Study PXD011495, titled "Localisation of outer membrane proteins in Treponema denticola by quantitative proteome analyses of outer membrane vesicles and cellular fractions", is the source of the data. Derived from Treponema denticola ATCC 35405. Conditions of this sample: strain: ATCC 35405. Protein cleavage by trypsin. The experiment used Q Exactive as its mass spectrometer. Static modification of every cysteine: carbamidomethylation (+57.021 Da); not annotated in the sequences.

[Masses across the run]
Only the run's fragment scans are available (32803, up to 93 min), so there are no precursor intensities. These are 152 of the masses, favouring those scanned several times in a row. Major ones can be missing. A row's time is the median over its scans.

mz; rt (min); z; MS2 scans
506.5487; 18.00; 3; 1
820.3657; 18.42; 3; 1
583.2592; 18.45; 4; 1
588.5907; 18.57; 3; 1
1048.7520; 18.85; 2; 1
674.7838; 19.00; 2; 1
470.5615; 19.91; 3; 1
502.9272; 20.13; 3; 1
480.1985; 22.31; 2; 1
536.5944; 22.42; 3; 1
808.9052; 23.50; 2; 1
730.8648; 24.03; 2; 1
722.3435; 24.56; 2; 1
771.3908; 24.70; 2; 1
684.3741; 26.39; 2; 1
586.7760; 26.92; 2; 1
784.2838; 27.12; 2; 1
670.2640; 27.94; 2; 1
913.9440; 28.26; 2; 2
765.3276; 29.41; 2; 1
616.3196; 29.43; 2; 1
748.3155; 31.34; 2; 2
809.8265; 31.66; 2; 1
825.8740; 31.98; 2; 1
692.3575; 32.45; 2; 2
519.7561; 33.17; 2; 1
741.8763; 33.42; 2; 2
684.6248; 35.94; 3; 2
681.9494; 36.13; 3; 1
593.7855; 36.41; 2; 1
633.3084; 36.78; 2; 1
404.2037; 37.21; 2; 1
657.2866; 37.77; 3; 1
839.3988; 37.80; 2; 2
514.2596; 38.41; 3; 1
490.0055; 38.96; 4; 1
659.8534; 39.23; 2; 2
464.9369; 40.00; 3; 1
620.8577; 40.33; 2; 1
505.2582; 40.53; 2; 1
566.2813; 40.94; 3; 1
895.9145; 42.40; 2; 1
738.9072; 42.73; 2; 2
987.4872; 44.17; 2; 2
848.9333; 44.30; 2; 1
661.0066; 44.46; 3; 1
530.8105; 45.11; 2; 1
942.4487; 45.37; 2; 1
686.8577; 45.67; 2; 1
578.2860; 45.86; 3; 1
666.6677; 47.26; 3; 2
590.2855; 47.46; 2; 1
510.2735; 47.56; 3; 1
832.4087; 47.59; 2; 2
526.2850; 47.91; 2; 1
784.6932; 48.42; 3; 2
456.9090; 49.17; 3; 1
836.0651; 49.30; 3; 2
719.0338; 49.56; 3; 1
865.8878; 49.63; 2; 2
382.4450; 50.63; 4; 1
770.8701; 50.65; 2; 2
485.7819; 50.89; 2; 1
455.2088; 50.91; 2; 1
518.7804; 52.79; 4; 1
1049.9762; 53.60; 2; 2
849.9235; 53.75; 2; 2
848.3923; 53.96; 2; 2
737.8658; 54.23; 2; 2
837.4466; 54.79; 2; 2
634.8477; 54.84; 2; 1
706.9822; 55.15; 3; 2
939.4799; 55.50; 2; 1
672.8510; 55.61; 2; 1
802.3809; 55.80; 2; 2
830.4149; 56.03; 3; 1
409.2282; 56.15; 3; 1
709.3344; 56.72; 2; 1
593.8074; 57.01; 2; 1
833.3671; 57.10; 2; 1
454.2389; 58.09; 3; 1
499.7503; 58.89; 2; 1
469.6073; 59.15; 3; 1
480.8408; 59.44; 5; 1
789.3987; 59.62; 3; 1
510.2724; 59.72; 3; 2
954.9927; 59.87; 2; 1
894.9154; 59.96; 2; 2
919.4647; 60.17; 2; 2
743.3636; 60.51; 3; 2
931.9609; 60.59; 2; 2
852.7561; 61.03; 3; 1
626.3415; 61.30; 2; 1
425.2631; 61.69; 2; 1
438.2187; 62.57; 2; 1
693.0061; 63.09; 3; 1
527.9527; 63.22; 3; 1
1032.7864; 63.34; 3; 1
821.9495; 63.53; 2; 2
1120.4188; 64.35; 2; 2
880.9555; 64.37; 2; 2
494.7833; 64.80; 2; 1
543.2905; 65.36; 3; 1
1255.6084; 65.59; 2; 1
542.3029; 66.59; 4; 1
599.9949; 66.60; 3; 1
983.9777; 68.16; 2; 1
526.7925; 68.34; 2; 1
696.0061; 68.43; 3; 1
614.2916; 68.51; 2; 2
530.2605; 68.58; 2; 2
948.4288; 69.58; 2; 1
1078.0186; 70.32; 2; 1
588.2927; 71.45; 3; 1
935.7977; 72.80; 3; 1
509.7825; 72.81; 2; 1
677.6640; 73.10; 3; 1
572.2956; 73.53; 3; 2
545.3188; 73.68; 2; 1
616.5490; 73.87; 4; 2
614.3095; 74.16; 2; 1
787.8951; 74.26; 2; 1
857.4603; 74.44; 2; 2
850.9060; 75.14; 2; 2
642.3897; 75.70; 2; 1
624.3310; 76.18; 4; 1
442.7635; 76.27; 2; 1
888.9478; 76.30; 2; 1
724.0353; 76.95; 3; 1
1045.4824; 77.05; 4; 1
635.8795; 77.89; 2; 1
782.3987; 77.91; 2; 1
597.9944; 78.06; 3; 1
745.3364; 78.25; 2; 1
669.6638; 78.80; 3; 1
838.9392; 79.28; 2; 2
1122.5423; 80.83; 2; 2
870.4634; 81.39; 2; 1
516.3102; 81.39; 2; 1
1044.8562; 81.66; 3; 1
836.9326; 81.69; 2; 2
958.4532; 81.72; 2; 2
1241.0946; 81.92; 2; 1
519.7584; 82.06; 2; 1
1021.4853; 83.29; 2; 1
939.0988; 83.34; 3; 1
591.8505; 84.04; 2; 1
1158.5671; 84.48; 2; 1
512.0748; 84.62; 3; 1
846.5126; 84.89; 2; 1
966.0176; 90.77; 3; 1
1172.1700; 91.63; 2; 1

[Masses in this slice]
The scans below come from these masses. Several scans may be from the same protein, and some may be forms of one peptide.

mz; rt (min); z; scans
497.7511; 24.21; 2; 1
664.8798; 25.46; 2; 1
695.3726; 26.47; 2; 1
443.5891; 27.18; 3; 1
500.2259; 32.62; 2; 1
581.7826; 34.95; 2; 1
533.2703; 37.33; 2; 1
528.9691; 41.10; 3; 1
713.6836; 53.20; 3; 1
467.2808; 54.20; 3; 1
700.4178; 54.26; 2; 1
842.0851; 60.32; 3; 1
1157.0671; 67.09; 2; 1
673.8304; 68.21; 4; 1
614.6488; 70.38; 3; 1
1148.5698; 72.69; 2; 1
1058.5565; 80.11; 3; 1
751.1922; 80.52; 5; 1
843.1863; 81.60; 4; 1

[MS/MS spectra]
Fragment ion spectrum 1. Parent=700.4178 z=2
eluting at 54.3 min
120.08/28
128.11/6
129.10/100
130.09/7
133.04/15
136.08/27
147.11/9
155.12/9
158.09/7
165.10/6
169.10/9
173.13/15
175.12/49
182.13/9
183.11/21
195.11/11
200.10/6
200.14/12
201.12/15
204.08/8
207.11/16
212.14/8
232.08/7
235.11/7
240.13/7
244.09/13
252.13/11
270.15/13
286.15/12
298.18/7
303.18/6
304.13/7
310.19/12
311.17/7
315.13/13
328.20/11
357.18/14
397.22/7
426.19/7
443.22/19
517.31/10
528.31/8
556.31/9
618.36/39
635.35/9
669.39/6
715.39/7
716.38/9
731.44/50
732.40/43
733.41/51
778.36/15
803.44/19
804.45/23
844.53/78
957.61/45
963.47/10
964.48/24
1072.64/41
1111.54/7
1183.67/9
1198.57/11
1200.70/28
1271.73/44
Ion assignments: 175.12: y1, 303.18: y2, 517.31: y4, 618.36: y5, 731.44: y6, 844.53: y7, 957.61: y8, 1072.64: y9, 1200.70: y10, 1271.73: y11, 200.14: b2, 328.20: b3, 443.22: b4, 556.31: b5, 669.39: b6, 158.09: y1-NH3, 286.15: y2-NH3, 528.31: y9-NH3^2, 1183.67: y10-NH3, 182.13: b2-H2O, 183.11: b2-NH3, 310.19: b3-H2O, 311.17: b3-NH3, 426.19: b4-NH3, 200.10: internal-AQ, 244.09: internal-QD, 315.13: internal-AQD, 357.18: internal-QDI
Best hit: KAQDILITTIQR - 0.99
Source protein: Ribonuclease Y (rny, Q73R54)
Apparently also in the isolation window: VTSFCAPPTVYR, charge 2, m/z 699.35; its peaks: 201.12: b2, 635.35: y5, 732.40: y6, 803.44: y7, 963.47: y8

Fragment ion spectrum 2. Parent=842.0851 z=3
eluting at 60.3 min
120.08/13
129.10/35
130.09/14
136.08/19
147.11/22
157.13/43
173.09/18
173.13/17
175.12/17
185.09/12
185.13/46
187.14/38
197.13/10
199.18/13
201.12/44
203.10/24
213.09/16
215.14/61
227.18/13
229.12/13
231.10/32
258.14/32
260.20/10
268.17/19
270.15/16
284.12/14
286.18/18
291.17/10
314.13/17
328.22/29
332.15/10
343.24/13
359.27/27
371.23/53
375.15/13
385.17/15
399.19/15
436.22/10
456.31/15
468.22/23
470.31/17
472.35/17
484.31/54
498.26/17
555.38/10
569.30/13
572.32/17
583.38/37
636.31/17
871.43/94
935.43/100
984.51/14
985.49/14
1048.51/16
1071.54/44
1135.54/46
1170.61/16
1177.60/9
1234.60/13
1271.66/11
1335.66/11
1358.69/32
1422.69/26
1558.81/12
Ion assignments: 175.12: y1, 636.31: y5, 935.43: y8, 468.22: y8^2, 1048.51: y9, 1135.54: y10, 1234.60: y11, 1335.66: y12, 1422.69: y13, 185.13: b2, 286.18: b3, 572.32: y5-CH4SO, 871.43: y8-CH4SO, 436.22: y8-CH4SO^2, 984.51: y9-CH4SO, 1071.54: y10-CH4SO, 1170.61: y11-CH4SO, 1271.66: y12-CH4SO, 1358.69: y13-CH4SO, 1558.81: y15-CH4SO, 268.17: b3-H2O, 498.26: b5-H2O, 569.30: b6-H2O, 985.49: b10-H2O, 157.13: a2, 314.13: internal-TET-H2O, 332.15: internal-TET, 375.15: internal-TASD
Best hit: LATETASDITVSTVSLPSDEM(+15.99)KGR - 0.90
Source protein: Ribonuclease Y (rny, Q73R54)

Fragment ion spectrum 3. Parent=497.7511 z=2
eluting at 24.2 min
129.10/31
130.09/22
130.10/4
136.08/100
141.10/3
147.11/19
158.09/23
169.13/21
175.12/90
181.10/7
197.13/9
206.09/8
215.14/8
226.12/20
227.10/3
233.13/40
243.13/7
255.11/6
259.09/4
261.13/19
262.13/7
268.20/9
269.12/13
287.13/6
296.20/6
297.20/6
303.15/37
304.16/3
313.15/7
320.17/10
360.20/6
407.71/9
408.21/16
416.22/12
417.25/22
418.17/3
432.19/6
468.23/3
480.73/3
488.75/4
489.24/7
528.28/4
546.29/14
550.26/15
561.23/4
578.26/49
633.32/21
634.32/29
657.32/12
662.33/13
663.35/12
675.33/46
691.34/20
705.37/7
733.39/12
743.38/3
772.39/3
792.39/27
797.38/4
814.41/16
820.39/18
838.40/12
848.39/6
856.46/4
Ion assignments: 175.12: y1, 304.16: y2, 417.25: y3, 546.29: y4, 675.33: y5, 416.22: y6^2, 320.17: b2, 578.26: b4, 691.34: b5, 820.39: b6, 158.09: y1-NH3, 287.13: y2-NH3, 528.28: y4-H2O, 657.32: y5-H2O, 814.41: y6-NH3, 407.71: y6-NH3^2, 303.15: b2-NH3, 432.19: b3-NH3, 561.23: b4-NH3, 550.26: a4, 663.35: a5, 792.39: a6, 488.75: parent-H2O^2, 489.24: parent-NH3^2, 215.14: internal-EL-CO, 243.13: internal-EL, 259.09: internal-EE, 136.08: imm Y
Best hit: YREELER - 0.99
Source protein: Ribonuclease Y (rny, Q73R54)

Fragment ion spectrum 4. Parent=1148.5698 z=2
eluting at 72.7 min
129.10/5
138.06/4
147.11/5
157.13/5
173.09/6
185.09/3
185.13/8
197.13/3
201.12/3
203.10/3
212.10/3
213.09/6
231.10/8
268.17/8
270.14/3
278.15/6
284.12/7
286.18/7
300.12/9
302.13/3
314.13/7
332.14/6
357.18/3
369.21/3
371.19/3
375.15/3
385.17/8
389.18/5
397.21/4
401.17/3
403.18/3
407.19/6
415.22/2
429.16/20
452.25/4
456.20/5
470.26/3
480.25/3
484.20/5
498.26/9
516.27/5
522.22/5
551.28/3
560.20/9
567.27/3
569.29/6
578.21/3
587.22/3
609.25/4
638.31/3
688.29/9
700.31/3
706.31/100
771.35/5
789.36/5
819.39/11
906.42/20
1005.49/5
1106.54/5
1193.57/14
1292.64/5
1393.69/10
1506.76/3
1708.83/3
Ion assignments: 147.11: y1, 278.15: y2, 407.19: y3, 522.22: y4, 609.25: y5, 706.31: y6, 819.39: y7, 906.42: y8, 1005.49: y9, 1106.54: y10, 1193.57: y11, 1292.64: y12, 1393.69: y13, 1506.76: y14, 1708.83: y16, 185.13: b2, 286.18: b3, 415.22: b4, 516.27: b5, 789.36: b8, 129.10: y1-H2O, 389.18: y3-H2O, 688.29: y6-H2O, 638.31: y12-NH3^2, 268.17: b3-H2O, 397.21: b4-H2O, 498.26: b5-H2O, 569.29: b6-H2O, 771.35: b8-H2O, 157.13: a2, 173.09: internal-AT, 185.09: internal-PS, 201.12: internal-TV, 203.10: internal-TE-CO, 213.09: internal-TE-H2O, 231.10: internal-TE, 284.12: internal-ATE-H2O, 300.12: internal-PSD, 302.13: internal-ATE, 314.13: internal-TET-H2O, 332.14: internal-TET, 375.15: internal-TASD, 403.18: internal-ATET, 429.16: internal-PSDE, 560.20: internal-PSDEM
Best hit: LATETASDITVSTVSLPSDEMK at M+1 - 0.99
Source protein: Ribonuclease Y (rny, Q73R54)

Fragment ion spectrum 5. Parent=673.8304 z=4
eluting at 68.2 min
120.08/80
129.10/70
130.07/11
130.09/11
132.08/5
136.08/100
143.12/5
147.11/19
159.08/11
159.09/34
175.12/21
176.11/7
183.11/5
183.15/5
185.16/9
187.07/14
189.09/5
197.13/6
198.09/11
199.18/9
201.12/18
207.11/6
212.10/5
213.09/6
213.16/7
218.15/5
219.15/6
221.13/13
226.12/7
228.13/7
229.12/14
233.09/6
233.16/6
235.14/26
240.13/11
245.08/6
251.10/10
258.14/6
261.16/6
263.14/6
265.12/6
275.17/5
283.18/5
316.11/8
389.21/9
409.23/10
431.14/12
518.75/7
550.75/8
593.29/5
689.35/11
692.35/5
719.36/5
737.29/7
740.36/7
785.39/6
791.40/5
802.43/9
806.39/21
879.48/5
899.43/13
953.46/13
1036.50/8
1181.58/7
Ion assignments: 175.12: y1, 550.75: y9^2, 692.35: y12^2, 263.14: b2, 740.36: b13^2, 1181.58: b20^2, 785.39: y7-CH4SO, 899.43: y8-CH4SO, 1036.50: y9-CH4SO, 518.75: y9-CH4SO^2, 235.14: a2, 316.11: internal-EEG, 120.08: imm F, 136.08: imm Y
Best hit: VYEEGEKVLFDLGIHNM(+15.99)NQEGVR - 0.40; or other - 0.60
Source protein: Ribonuclease Y (rny, Q73R54), if the peptide is right

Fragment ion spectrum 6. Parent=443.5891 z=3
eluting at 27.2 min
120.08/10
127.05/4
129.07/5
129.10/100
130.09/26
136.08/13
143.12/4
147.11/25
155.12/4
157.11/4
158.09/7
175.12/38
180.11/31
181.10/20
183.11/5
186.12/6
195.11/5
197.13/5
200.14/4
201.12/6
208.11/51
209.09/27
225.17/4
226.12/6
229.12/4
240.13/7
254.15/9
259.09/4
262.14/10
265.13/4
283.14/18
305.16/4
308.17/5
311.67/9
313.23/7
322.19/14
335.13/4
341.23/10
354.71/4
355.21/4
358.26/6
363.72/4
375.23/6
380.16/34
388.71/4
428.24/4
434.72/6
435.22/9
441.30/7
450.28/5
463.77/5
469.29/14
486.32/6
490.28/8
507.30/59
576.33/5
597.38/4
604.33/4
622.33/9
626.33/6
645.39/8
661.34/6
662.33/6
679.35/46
Ion assignments: 147.11: y1, 262.14: y2, 375.23: y3, 341.23: b3, 469.29: b4, 597.38: b5, 363.72: b6^2, 428.24: b7^2, 129.10: y1-H2O, 130.09: y1-NH3, 354.71: b6-H2O^2, 355.21: b6-NH3^2, 313.23: a3, 441.30: a4
Best hit: RLAQKEEVLDK - 0.90
Source protein: Ribonuclease Y (rny, Q73R54)

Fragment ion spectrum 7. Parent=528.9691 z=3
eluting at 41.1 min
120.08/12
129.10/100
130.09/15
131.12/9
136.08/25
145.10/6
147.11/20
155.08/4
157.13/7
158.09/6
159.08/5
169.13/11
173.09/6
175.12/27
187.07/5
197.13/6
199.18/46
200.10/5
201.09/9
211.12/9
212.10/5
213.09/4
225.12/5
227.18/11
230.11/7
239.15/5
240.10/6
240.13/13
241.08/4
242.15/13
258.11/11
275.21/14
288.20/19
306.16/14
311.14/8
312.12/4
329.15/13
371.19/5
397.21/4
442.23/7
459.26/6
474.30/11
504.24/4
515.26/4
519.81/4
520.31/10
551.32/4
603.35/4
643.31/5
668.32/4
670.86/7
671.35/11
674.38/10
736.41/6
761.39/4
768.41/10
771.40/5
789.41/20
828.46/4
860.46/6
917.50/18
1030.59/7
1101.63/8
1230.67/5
Ion assignments: 147.11: y1, 275.21: y2, 474.30: y4, 603.35: y5, 674.38: y6, 789.41: y7, 917.50: y8, 459.26: y8^2, 1030.59: y9, 1101.63: y10, 551.32: y10^2, 1230.67: y11, 736.41: y13^2, 227.18: b2, 129.10: y1-H2O, 130.09: y1-NH3, 771.40: y7-H2O, 670.86: y12-H2O^2, 671.35: y12-NH3^2, 199.18: a2, 311.14: internal-QEA-H2O, 329.15: internal-QEA, 371.19: internal-LQE, 442.23: internal-LQEA
Best hit: ILQEAIKDAEAQKK - 0.99
Source protein: Ribonuclease Y (rny, Q73R54)

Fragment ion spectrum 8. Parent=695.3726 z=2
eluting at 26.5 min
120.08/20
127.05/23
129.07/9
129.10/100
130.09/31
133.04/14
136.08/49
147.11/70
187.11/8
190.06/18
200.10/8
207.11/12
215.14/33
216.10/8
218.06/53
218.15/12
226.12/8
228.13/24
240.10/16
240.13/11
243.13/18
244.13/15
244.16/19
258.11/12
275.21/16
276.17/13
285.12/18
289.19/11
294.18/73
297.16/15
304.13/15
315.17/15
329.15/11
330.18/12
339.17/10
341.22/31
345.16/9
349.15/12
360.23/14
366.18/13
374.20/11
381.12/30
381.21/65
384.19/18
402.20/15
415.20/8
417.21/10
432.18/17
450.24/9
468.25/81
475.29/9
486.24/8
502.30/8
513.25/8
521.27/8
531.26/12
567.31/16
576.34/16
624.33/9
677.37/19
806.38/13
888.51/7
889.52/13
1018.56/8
Ion assignments: 147.11: y1, 275.21: y2, 475.29: y4, 576.34: y5, 888.51: y8, 243.13: b2, 129.10: y1-H2O, 130.09: y1-NH3, 215.14: a2
Best hit: IEQEAQLTAEKK at M+2 - 0.65; or IEQ(+0.98)EAQLTAEKK at M+1 - 0.20; or other - 0.15
Source protein: Ribonuclease Y (rny, Q73R54), if the peptide is right

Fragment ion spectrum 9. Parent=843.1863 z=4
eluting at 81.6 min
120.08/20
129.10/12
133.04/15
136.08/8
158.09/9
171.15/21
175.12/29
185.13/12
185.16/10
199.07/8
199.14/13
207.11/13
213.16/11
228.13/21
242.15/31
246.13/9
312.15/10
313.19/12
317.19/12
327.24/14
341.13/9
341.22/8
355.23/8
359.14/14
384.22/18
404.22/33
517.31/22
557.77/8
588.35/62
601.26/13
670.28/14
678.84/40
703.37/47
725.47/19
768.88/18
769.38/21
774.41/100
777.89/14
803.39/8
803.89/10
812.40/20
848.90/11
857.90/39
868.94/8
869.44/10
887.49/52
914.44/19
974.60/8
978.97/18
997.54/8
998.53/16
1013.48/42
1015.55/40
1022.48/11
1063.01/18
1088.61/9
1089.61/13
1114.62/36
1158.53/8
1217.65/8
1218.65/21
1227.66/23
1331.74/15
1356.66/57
Ion assignments: 175.12: y1, 317.19: y3, 404.22: y4, 517.31: y5, 588.35: y6, 703.37: y7, 774.41: y8, 887.49: y9, 1015.55: y10, 1114.62: y11, 199.14: b2, 313.19: b3, 384.22: b4, 557.77: b11^2, 1356.66: b13, 678.84: b13^2, 777.89: b15^2, 857.90: b16^2, 914.44: b17^2, 978.97: b18^2, 1022.48: b19^2, 158.09: y1-NH3, 997.54: y10-H2O, 998.53: y10-NH3, 768.88: b15-H2O^2, 769.38: b15-NH3^2, 848.90: b16-H2O^2, 1013.48: b19-H2O^2, 1063.01: b20-H2O^2, 171.15: a2, 185.13: internal-IA, 185.16: internal-VI-CO, 213.16: internal-VI, 228.13: internal-VQ, 242.15: internal-QI, 341.13: internal-PTC-H2O, 341.22: internal-IVQ, 359.14: internal-PTC, 601.26: internal-PTCIE, 133.04: imm C(cam)
Best hit: VVNAVGAHHNDIEPTCIESVIVQIADAISAAR - 0.99
Source protein: Ribonuclease Y (rny, Q73R54)

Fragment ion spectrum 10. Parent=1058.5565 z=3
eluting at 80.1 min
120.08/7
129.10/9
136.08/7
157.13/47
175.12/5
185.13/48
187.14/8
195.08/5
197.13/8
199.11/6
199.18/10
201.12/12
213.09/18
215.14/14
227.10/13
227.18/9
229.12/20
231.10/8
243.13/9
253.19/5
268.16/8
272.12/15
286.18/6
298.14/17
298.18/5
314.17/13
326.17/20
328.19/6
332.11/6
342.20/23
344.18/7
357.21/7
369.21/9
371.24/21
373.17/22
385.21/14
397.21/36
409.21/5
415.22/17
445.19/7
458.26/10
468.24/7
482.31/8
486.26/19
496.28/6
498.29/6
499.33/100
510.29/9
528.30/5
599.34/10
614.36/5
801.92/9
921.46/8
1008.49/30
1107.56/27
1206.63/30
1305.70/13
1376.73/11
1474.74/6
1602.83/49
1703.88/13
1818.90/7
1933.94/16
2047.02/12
Ion assignments: 499.33: y4, 614.36: y5, 921.46: y7, 1008.49: y8, 1107.56: y9, 1206.63: y10, 1305.70: y11, 1376.73: y12, 1602.83: y14, 801.92: y14^2, 1703.88: y15, 1818.90: y16, 1933.94: y17, 2047.02: y18, 185.13: b2, 314.17: b3, 415.22: b4, 528.30: b5, 129.10: y1-H2O, 482.31: y4-NH3, 397.21: b4-H2O, 510.29: b5-H2O, 157.13: a2, 286.18: a3, 187.14: internal-TL-CO, 197.13: internal-PV, 199.11: internal-TP, 199.18: internal-II-CO, 201.12: internal-DI-CO, 213.09: internal-DP, 215.14: internal-TL, 227.10: internal-PE, 227.18: internal-II, 229.12: internal-DI, 231.10: internal-ET, 243.13: internal-LE, 272.12: internal-GVD, 298.14: internal-PEA, 326.17: internal-LET-H2O, 328.19: internal-VDI, 332.11: internal-DDT, 342.20: internal-DII, 344.18: internal-LET, 373.17: internal-TGVD, 385.21: internal-GVDI, 445.19: internal-IDDT, 496.28: internal-PEAVV, 120.08: imm F
Best hit: ALETLTGVDIIIDDTPEAVVVSCFDPVRK at M+1 - 0.99
Source protein: Ribonuclease Y (rny, Q73R54)

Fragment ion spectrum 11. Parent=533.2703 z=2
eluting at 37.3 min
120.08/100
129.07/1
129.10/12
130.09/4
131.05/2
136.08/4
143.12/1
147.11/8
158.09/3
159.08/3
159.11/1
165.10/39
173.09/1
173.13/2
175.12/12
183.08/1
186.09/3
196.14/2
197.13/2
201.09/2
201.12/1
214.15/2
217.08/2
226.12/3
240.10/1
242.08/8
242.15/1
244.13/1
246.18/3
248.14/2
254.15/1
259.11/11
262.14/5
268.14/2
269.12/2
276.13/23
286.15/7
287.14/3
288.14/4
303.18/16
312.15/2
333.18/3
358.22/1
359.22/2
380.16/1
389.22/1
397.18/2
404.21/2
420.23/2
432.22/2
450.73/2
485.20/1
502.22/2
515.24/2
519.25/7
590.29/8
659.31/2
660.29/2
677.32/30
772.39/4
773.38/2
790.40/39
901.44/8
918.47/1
Ion assignments: 175.12: y1, 303.18: y2, 432.22: y3, 519.25: y4, 590.29: y5, 677.32: y6, 790.40: y7, 918.47: y8, 276.13: b2, 389.22: b3, 158.09: y1-NH3, 286.15: y2-NH3, 502.22: y4-NH3, 659.31: y6-H2O, 660.29: y6-NH3, 772.39: y7-H2O, 773.38: y7-NH3, 901.44: y8-NH3, 450.73: y8-H2O^2, 259.11: b2-NH3, 248.14: a2, 159.08: internal-SA, 173.13: internal-LS-CO, 201.12: internal-LS, 214.15: internal-QL-CO, 217.08: internal-SE, 242.15: internal-QL, 120.08: imm F
Best hit: FQLSASEQR - 0.99
Source protein: Ribonuclease Y (rny, Q73R54)

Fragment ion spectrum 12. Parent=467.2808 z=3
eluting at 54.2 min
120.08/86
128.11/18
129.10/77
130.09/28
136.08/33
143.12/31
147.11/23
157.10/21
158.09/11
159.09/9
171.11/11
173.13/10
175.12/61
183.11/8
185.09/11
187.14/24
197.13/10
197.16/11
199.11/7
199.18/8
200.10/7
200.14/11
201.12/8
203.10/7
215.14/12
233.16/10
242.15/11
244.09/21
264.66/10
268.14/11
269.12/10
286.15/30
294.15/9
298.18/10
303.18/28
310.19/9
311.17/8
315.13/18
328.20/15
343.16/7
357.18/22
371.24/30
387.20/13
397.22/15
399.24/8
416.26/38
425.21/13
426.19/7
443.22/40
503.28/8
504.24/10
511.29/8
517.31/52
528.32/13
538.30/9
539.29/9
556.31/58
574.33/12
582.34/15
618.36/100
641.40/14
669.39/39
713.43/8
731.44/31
The same neutral mass as scan 1, in a different charge state and at about the same time. Shared peaks include scan 1's b4, b5, b6, y1, y2, y4, y5 and y6.
Ion assignments: 175.12: y1, 303.18: y2, 416.26: y3, 517.31: y4, 618.36: y5, 731.44: y6, 200.14: b2, 328.20: b3, 443.22: b4, 556.31: b5, 669.39: b6, 158.09: y1-NH3, 286.15: y2-NH3, 399.24: y3-NH3, 713.43: y6-H2O, 183.11: b2-NH3, 310.19: b3-H2O, 311.17: b3-NH3, 425.21: b4-H2O, 426.19: b4-NH3, 538.30: b5-H2O, 539.29: b5-NH3, 528.32: a5, 641.40: a6, 185.09: internal-TT-H2O, 187.14: internal-IT-CO, 197.13: internal-IT-H2O, 200.10: internal-AQ, 203.10: internal-TT, 215.14: internal-IT, 242.15: internal-IQ, 244.09: internal-QD, 315.13: internal-AQD, 357.18: internal-QDI
Best hit: KAQDILITTIQR - 0.99
Source protein: Ribonuclease Y (rny, Q73R54)

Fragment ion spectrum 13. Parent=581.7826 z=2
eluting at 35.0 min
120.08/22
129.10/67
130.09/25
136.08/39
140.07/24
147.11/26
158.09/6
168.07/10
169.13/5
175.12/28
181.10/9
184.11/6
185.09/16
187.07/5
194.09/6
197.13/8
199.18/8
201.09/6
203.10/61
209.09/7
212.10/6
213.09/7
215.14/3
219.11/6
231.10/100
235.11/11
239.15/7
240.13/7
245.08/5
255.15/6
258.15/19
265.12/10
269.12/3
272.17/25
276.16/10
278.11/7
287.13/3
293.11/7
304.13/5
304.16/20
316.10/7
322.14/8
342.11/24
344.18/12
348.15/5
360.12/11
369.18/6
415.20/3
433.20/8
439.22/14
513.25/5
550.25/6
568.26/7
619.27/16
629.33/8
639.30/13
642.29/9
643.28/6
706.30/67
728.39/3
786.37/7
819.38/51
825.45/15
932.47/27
Ion assignments: 175.12: y1, 304.16: y2, 433.20: y3, 619.27: y5, 706.30: y6, 819.38: y7, 932.47: y8, 231.10: b2, 344.18: b3, 158.09: y1-NH3, 287.13: y2-NH3, 415.20: y3-H2O, 213.09: b2-H2O, 203.10: a2, 187.07: internal-GE, 240.13: internal-LSG-H2O, 258.15: internal-LSG
Best hit: TEILSGEEER - 0.99
Source protein: Ribonuclease Y (rny, Q73R54)

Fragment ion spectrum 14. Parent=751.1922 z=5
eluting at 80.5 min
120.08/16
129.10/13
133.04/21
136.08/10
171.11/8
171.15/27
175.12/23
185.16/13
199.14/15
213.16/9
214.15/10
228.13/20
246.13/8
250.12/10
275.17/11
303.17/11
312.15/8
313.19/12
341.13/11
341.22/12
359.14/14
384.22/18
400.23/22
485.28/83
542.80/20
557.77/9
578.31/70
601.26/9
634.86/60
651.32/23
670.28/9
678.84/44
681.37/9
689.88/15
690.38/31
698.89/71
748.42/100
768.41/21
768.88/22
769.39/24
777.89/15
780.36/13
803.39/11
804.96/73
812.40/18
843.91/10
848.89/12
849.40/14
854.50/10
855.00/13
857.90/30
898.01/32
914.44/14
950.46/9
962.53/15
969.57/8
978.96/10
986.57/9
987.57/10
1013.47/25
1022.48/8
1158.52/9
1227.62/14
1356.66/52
Ion assignments: 175.12: y1, 400.23: y4, 969.57: y10, 485.28: y10^2, 542.80: y11^2, 578.31: y12^2, 634.86: y13^2, 698.89: y14^2, 804.96: y16^2, 854.50: y17^2, 898.01: y18^2, 962.53: y19^2, 199.14: b2, 313.19: b3, 384.22: b4, 557.77: b11^2, 1227.62: b12, 1356.66: b13, 678.84: b13^2, 777.89: b15^2, 857.90: b16^2, 914.44: b17^2, 978.96: b18^2, 1022.48: b19^2, 681.37: y7-NH3, 768.41: y8-NH3, 689.88: y14-H2O^2, 690.38: y14-NH3^2, 768.88: b15-H2O^2, 848.89: b16-H2O^2, 849.40: b16-NH3^2, 1013.47: b19-H2O^2, 171.15: a2, 171.11: internal-AV, 185.16: internal-VI-CO, 213.16: internal-VI, 228.13: internal-VQ, 341.13: internal-PTC-H2O, 341.22: internal-IVQ, 359.14: internal-PTC, 601.26: internal-PTCIE, 133.04: imm C(cam), 769.39: b15-H2O^2 isotope, 855.00: y17^2 isotope
Best hit: VVNAVGAHHNDIEPTCIESVIVQIADAISAARPGAR at M+1 - 0.99
Source protein: Ribonuclease Y (rny, Q73R54)

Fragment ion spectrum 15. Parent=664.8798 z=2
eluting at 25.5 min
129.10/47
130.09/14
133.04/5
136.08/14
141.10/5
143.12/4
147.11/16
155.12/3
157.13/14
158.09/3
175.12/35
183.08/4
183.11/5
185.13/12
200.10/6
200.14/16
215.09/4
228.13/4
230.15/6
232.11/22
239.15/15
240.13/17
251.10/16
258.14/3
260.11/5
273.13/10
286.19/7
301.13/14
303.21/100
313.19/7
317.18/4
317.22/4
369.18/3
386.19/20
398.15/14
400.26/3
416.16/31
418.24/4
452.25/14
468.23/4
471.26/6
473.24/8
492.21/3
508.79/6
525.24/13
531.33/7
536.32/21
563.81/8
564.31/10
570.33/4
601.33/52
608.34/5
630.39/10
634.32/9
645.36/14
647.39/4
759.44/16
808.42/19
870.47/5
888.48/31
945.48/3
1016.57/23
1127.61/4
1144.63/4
Ion assignments: 175.12: y1, 303.21: y2, 418.24: y3, 531.33: y4, 630.39: y5, 759.44: y6, 888.48: y7, 1016.57: y8, 508.79: y8^2, 1144.63: y9, 608.34: y10^2, 185.13: b2, 313.19: b3, 570.33: b5, 158.09: y1-NH3, 286.19: y2-NH3, 870.47: y7-H2O, 1127.61: y9-NH3, 563.81: y9-H2O^2, 564.31: y9-NH3^2, 157.13: a2
Best hit: LAQKEEVLDKR - 0.99
Source protein: Ribonuclease Y (rny, Q73R54)

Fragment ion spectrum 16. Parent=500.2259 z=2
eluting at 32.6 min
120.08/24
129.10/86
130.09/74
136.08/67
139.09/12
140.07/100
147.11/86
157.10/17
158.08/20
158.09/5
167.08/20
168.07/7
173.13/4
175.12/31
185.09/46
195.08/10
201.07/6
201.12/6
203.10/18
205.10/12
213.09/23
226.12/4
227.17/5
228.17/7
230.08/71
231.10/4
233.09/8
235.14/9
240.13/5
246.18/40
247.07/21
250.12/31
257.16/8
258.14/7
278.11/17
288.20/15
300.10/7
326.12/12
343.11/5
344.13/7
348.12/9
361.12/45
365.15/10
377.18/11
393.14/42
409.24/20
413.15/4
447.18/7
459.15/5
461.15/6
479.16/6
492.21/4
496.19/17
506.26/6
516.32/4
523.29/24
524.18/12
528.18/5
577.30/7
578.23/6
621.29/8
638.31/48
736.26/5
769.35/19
Ion assignments: 147.11: y1, 246.18: y2, 409.24: y3, 523.29: y4, 638.31: y5, 769.35: y6, 231.10: b2, 129.10: y1-H2O, 130.09: y1-NH3, 228.17: y2-H2O, 506.26: y4-NH3, 621.29: y5-NH3, 213.09: b2-H2O, 344.13: b3-H2O, 459.15: b4-H2O, 736.26: b6-H2O, 203.10: a2, 361.12: internal-MDN, 377.18: internal-NYV, 393.14: internal-DNY, 492.21: internal-DNYV, 524.18: internal-MDNY, 136.08: imm Y
Best hit: ETMDNYVK - 0.99
Source protein: Ribonuclease Y (rny, Q73R54)

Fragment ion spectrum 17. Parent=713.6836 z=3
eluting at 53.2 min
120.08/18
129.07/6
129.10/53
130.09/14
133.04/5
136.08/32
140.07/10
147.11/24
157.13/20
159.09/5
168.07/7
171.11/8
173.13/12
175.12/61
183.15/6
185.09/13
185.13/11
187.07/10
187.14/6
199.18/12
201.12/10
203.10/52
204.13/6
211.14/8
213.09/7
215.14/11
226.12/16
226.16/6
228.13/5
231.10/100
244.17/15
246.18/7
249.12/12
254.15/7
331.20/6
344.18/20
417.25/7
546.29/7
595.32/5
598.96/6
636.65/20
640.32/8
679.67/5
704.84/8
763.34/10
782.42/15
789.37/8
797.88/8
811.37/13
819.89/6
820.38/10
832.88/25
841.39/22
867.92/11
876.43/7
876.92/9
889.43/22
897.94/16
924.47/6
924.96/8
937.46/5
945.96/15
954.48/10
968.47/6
Ion assignments: 175.12: y1, 417.25: y3, 546.29: y4, 640.32: y9^2, 704.84: y10^2, 797.88: y12^2, 841.39: y13^2, 897.94: y14^2, 598.96: y14^3, 954.48: y15^2, 636.65: y15^3, 679.67: y16^3, 231.10: b2, 344.18: b3, 789.37: y12-NH3^2, 832.88: y13-NH3^2, 889.43: y14-NH3^2, 945.96: y15-NH3^2, 213.09: b2-H2O, 203.10: a2, 173.13: internal-LS-CO, 187.07: internal-GE, 201.12: internal-LS, 136.08: imm Y
Best hit: TEILSGEEERYREELER at M+1 - 0.99
Source protein: Ribonuclease Y (rny, Q73R54)

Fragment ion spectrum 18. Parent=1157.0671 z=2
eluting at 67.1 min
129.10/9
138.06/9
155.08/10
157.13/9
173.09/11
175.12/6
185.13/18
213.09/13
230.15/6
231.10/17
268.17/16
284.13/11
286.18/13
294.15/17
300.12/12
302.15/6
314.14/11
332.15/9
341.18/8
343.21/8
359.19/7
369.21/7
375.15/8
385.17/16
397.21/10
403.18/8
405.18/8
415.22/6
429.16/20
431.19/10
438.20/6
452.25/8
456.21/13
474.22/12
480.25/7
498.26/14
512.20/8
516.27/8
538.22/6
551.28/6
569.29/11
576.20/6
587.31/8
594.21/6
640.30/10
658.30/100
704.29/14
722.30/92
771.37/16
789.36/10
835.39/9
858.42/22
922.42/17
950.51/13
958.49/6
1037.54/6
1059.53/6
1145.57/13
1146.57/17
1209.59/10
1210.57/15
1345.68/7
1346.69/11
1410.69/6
Ion assignments: 294.15: y2, 538.22: y4, 722.30: y6, 835.39: y7, 922.42: y8, 185.13: b2, 286.18: b3, 415.22: b4, 516.27: b5, 587.31: b6, 789.36: b8, 129.10: y1-H2O, 230.15: y2-CH4SO, 359.19: y3-CH4SO, 405.18: y3-H2O, 474.22: y4-CH4SO, 658.30: y6-CH4SO, 704.29: y6-H2O, 858.42: y8-CH4SO, 1145.57: y11-CH4SO, 1345.68: y13-CH4SO, 268.17: b3-H2O, 397.21: b4-H2O, 498.26: b5-H2O, 569.29: b6-H2O, 157.13: a2, 300.12: internal-PSD, 314.14: internal-TET-H2O, 332.15: internal-TET, 375.15: internal-TASD, 403.18: internal-ATET, 429.16: internal-PSDE, 576.20: internal-PSDEM(+15.99), 1146.57: y11-CH4SO isotope, 1346.69: y13-CH4SO isotope
Best hit: LATETASDITVSTVSLPSDEM(+15.99)K at M+2 - 0.99
Source protein: Ribonuclease Y (rny, Q73R54)

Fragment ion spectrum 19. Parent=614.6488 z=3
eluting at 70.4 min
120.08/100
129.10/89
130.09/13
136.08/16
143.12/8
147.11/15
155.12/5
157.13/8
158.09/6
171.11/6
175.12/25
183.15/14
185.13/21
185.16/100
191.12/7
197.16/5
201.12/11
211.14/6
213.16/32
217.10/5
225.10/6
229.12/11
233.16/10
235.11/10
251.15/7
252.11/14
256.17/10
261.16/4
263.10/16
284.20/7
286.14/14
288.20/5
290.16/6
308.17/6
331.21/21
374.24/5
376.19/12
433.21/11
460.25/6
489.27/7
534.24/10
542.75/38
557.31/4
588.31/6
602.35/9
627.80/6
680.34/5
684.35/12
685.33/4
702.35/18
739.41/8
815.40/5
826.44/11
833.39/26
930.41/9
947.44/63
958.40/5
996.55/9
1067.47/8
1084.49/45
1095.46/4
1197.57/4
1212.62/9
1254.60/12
Ion assignments: 175.12: y1, 331.21: y3, 460.25: y4, 588.31: y5, 702.35: y6, 833.39: y7, 947.44: y8, 1084.49: y9, 542.75: y9^2, 1197.57: y10, 1254.60: y11, 627.80: y11^2, 684.35: y12^2, 815.40: y14^2, 213.16: b2, 158.09: y1-NH3, 685.33: y6-NH3, 930.41: y8-NH3, 1067.47: y9-NH3, 534.24: y9-NH3^2, 185.16: a2, 143.12: internal-LG-CO, 171.11: internal-LG, 201.12: internal-DL-CO, 229.12: internal-DL, 233.16: internal-LF-CO, 235.11: internal-FD-CO, 251.15: internal-IH, 252.11: internal-HN, 261.16: internal-LF, 263.10: internal-FD, 284.20: internal-LGI, 286.14: internal-DLG, 308.17: internal-GIH, 376.19: internal-LFD, 433.21: internal-FDLG, 120.08: imm F
Best hit: VLFDLGIHNMNQEGVR - 0.99
Source protein: Ribonuclease Y (rny, Q73R54)
Apparently also in the isolation window: KVLAAFSEGLSHLDNLK, charge 3, m/z 614.67; its peaks: 147.11: y1, 374.24: y3, 489.27: y4, 602.35: y5, 739.41: y6, 826.44: y7, 996.55: y9, 1212.62: y11

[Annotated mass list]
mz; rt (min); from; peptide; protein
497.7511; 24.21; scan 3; YREELER; rny
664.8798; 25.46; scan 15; LAQKEEVLDKR; rny
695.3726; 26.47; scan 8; IEQEAQLTAEKK at M+2 (uncertain); rny, if the peptide is right
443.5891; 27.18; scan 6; RLAQKEEVLDK; rny
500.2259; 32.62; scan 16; ETMDNYVK; rny
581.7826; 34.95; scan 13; TEILSGEEER; rny
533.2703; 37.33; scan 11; FQLSASEQR; rny
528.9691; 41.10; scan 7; ILQEAIKDAEAQKK; rny
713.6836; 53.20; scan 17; TEILSGEEERYREELER at M+1; rny
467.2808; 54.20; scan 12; KAQDILITTIQR; rny
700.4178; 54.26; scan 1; KAQDILITTIQR; rny
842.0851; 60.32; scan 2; LATETASDITVSTVSLPSDEM(+15.99)KGR; rny
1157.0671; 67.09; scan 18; LATETASDITVSTVSLPSDEM(+15.99)K at M+2; rny
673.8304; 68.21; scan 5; VYEEGEKVLFDLGIHNM(+15.99)NQEGVR (only a guess); rny, if the peptide is right
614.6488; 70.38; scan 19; VLFDLGIHNMNQEGVR; rny
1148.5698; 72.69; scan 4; LATETASDITVSTVSLPSDEMK at M+1; rny
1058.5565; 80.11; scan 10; ALETLTGVDIIIDDTPEAVVVSCFDPVRK at M+1; rny
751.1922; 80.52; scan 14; VVNAVGAHHNDIEPTCIESVIVQIADAISAARPGAR at M+1; rny
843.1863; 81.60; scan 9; VVNAVGAHHNDIEPTCIESVIVQIADAISAAR; rny

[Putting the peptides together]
- Scans 1, 2, 3, 4, 6, 7, 9, 10, 11, 12, 13, 14, 15, 16, 17, 18 and 19: 15 peptides of Ribonuclease Y (rny, Q73R54). These scans cover residues 27-35, 39-52, 86-97, 119-135, 178-213, 224-252, 295-310, 388-423 and 425-432 of its 509 residues. Scans 5 and 8 may belong here too.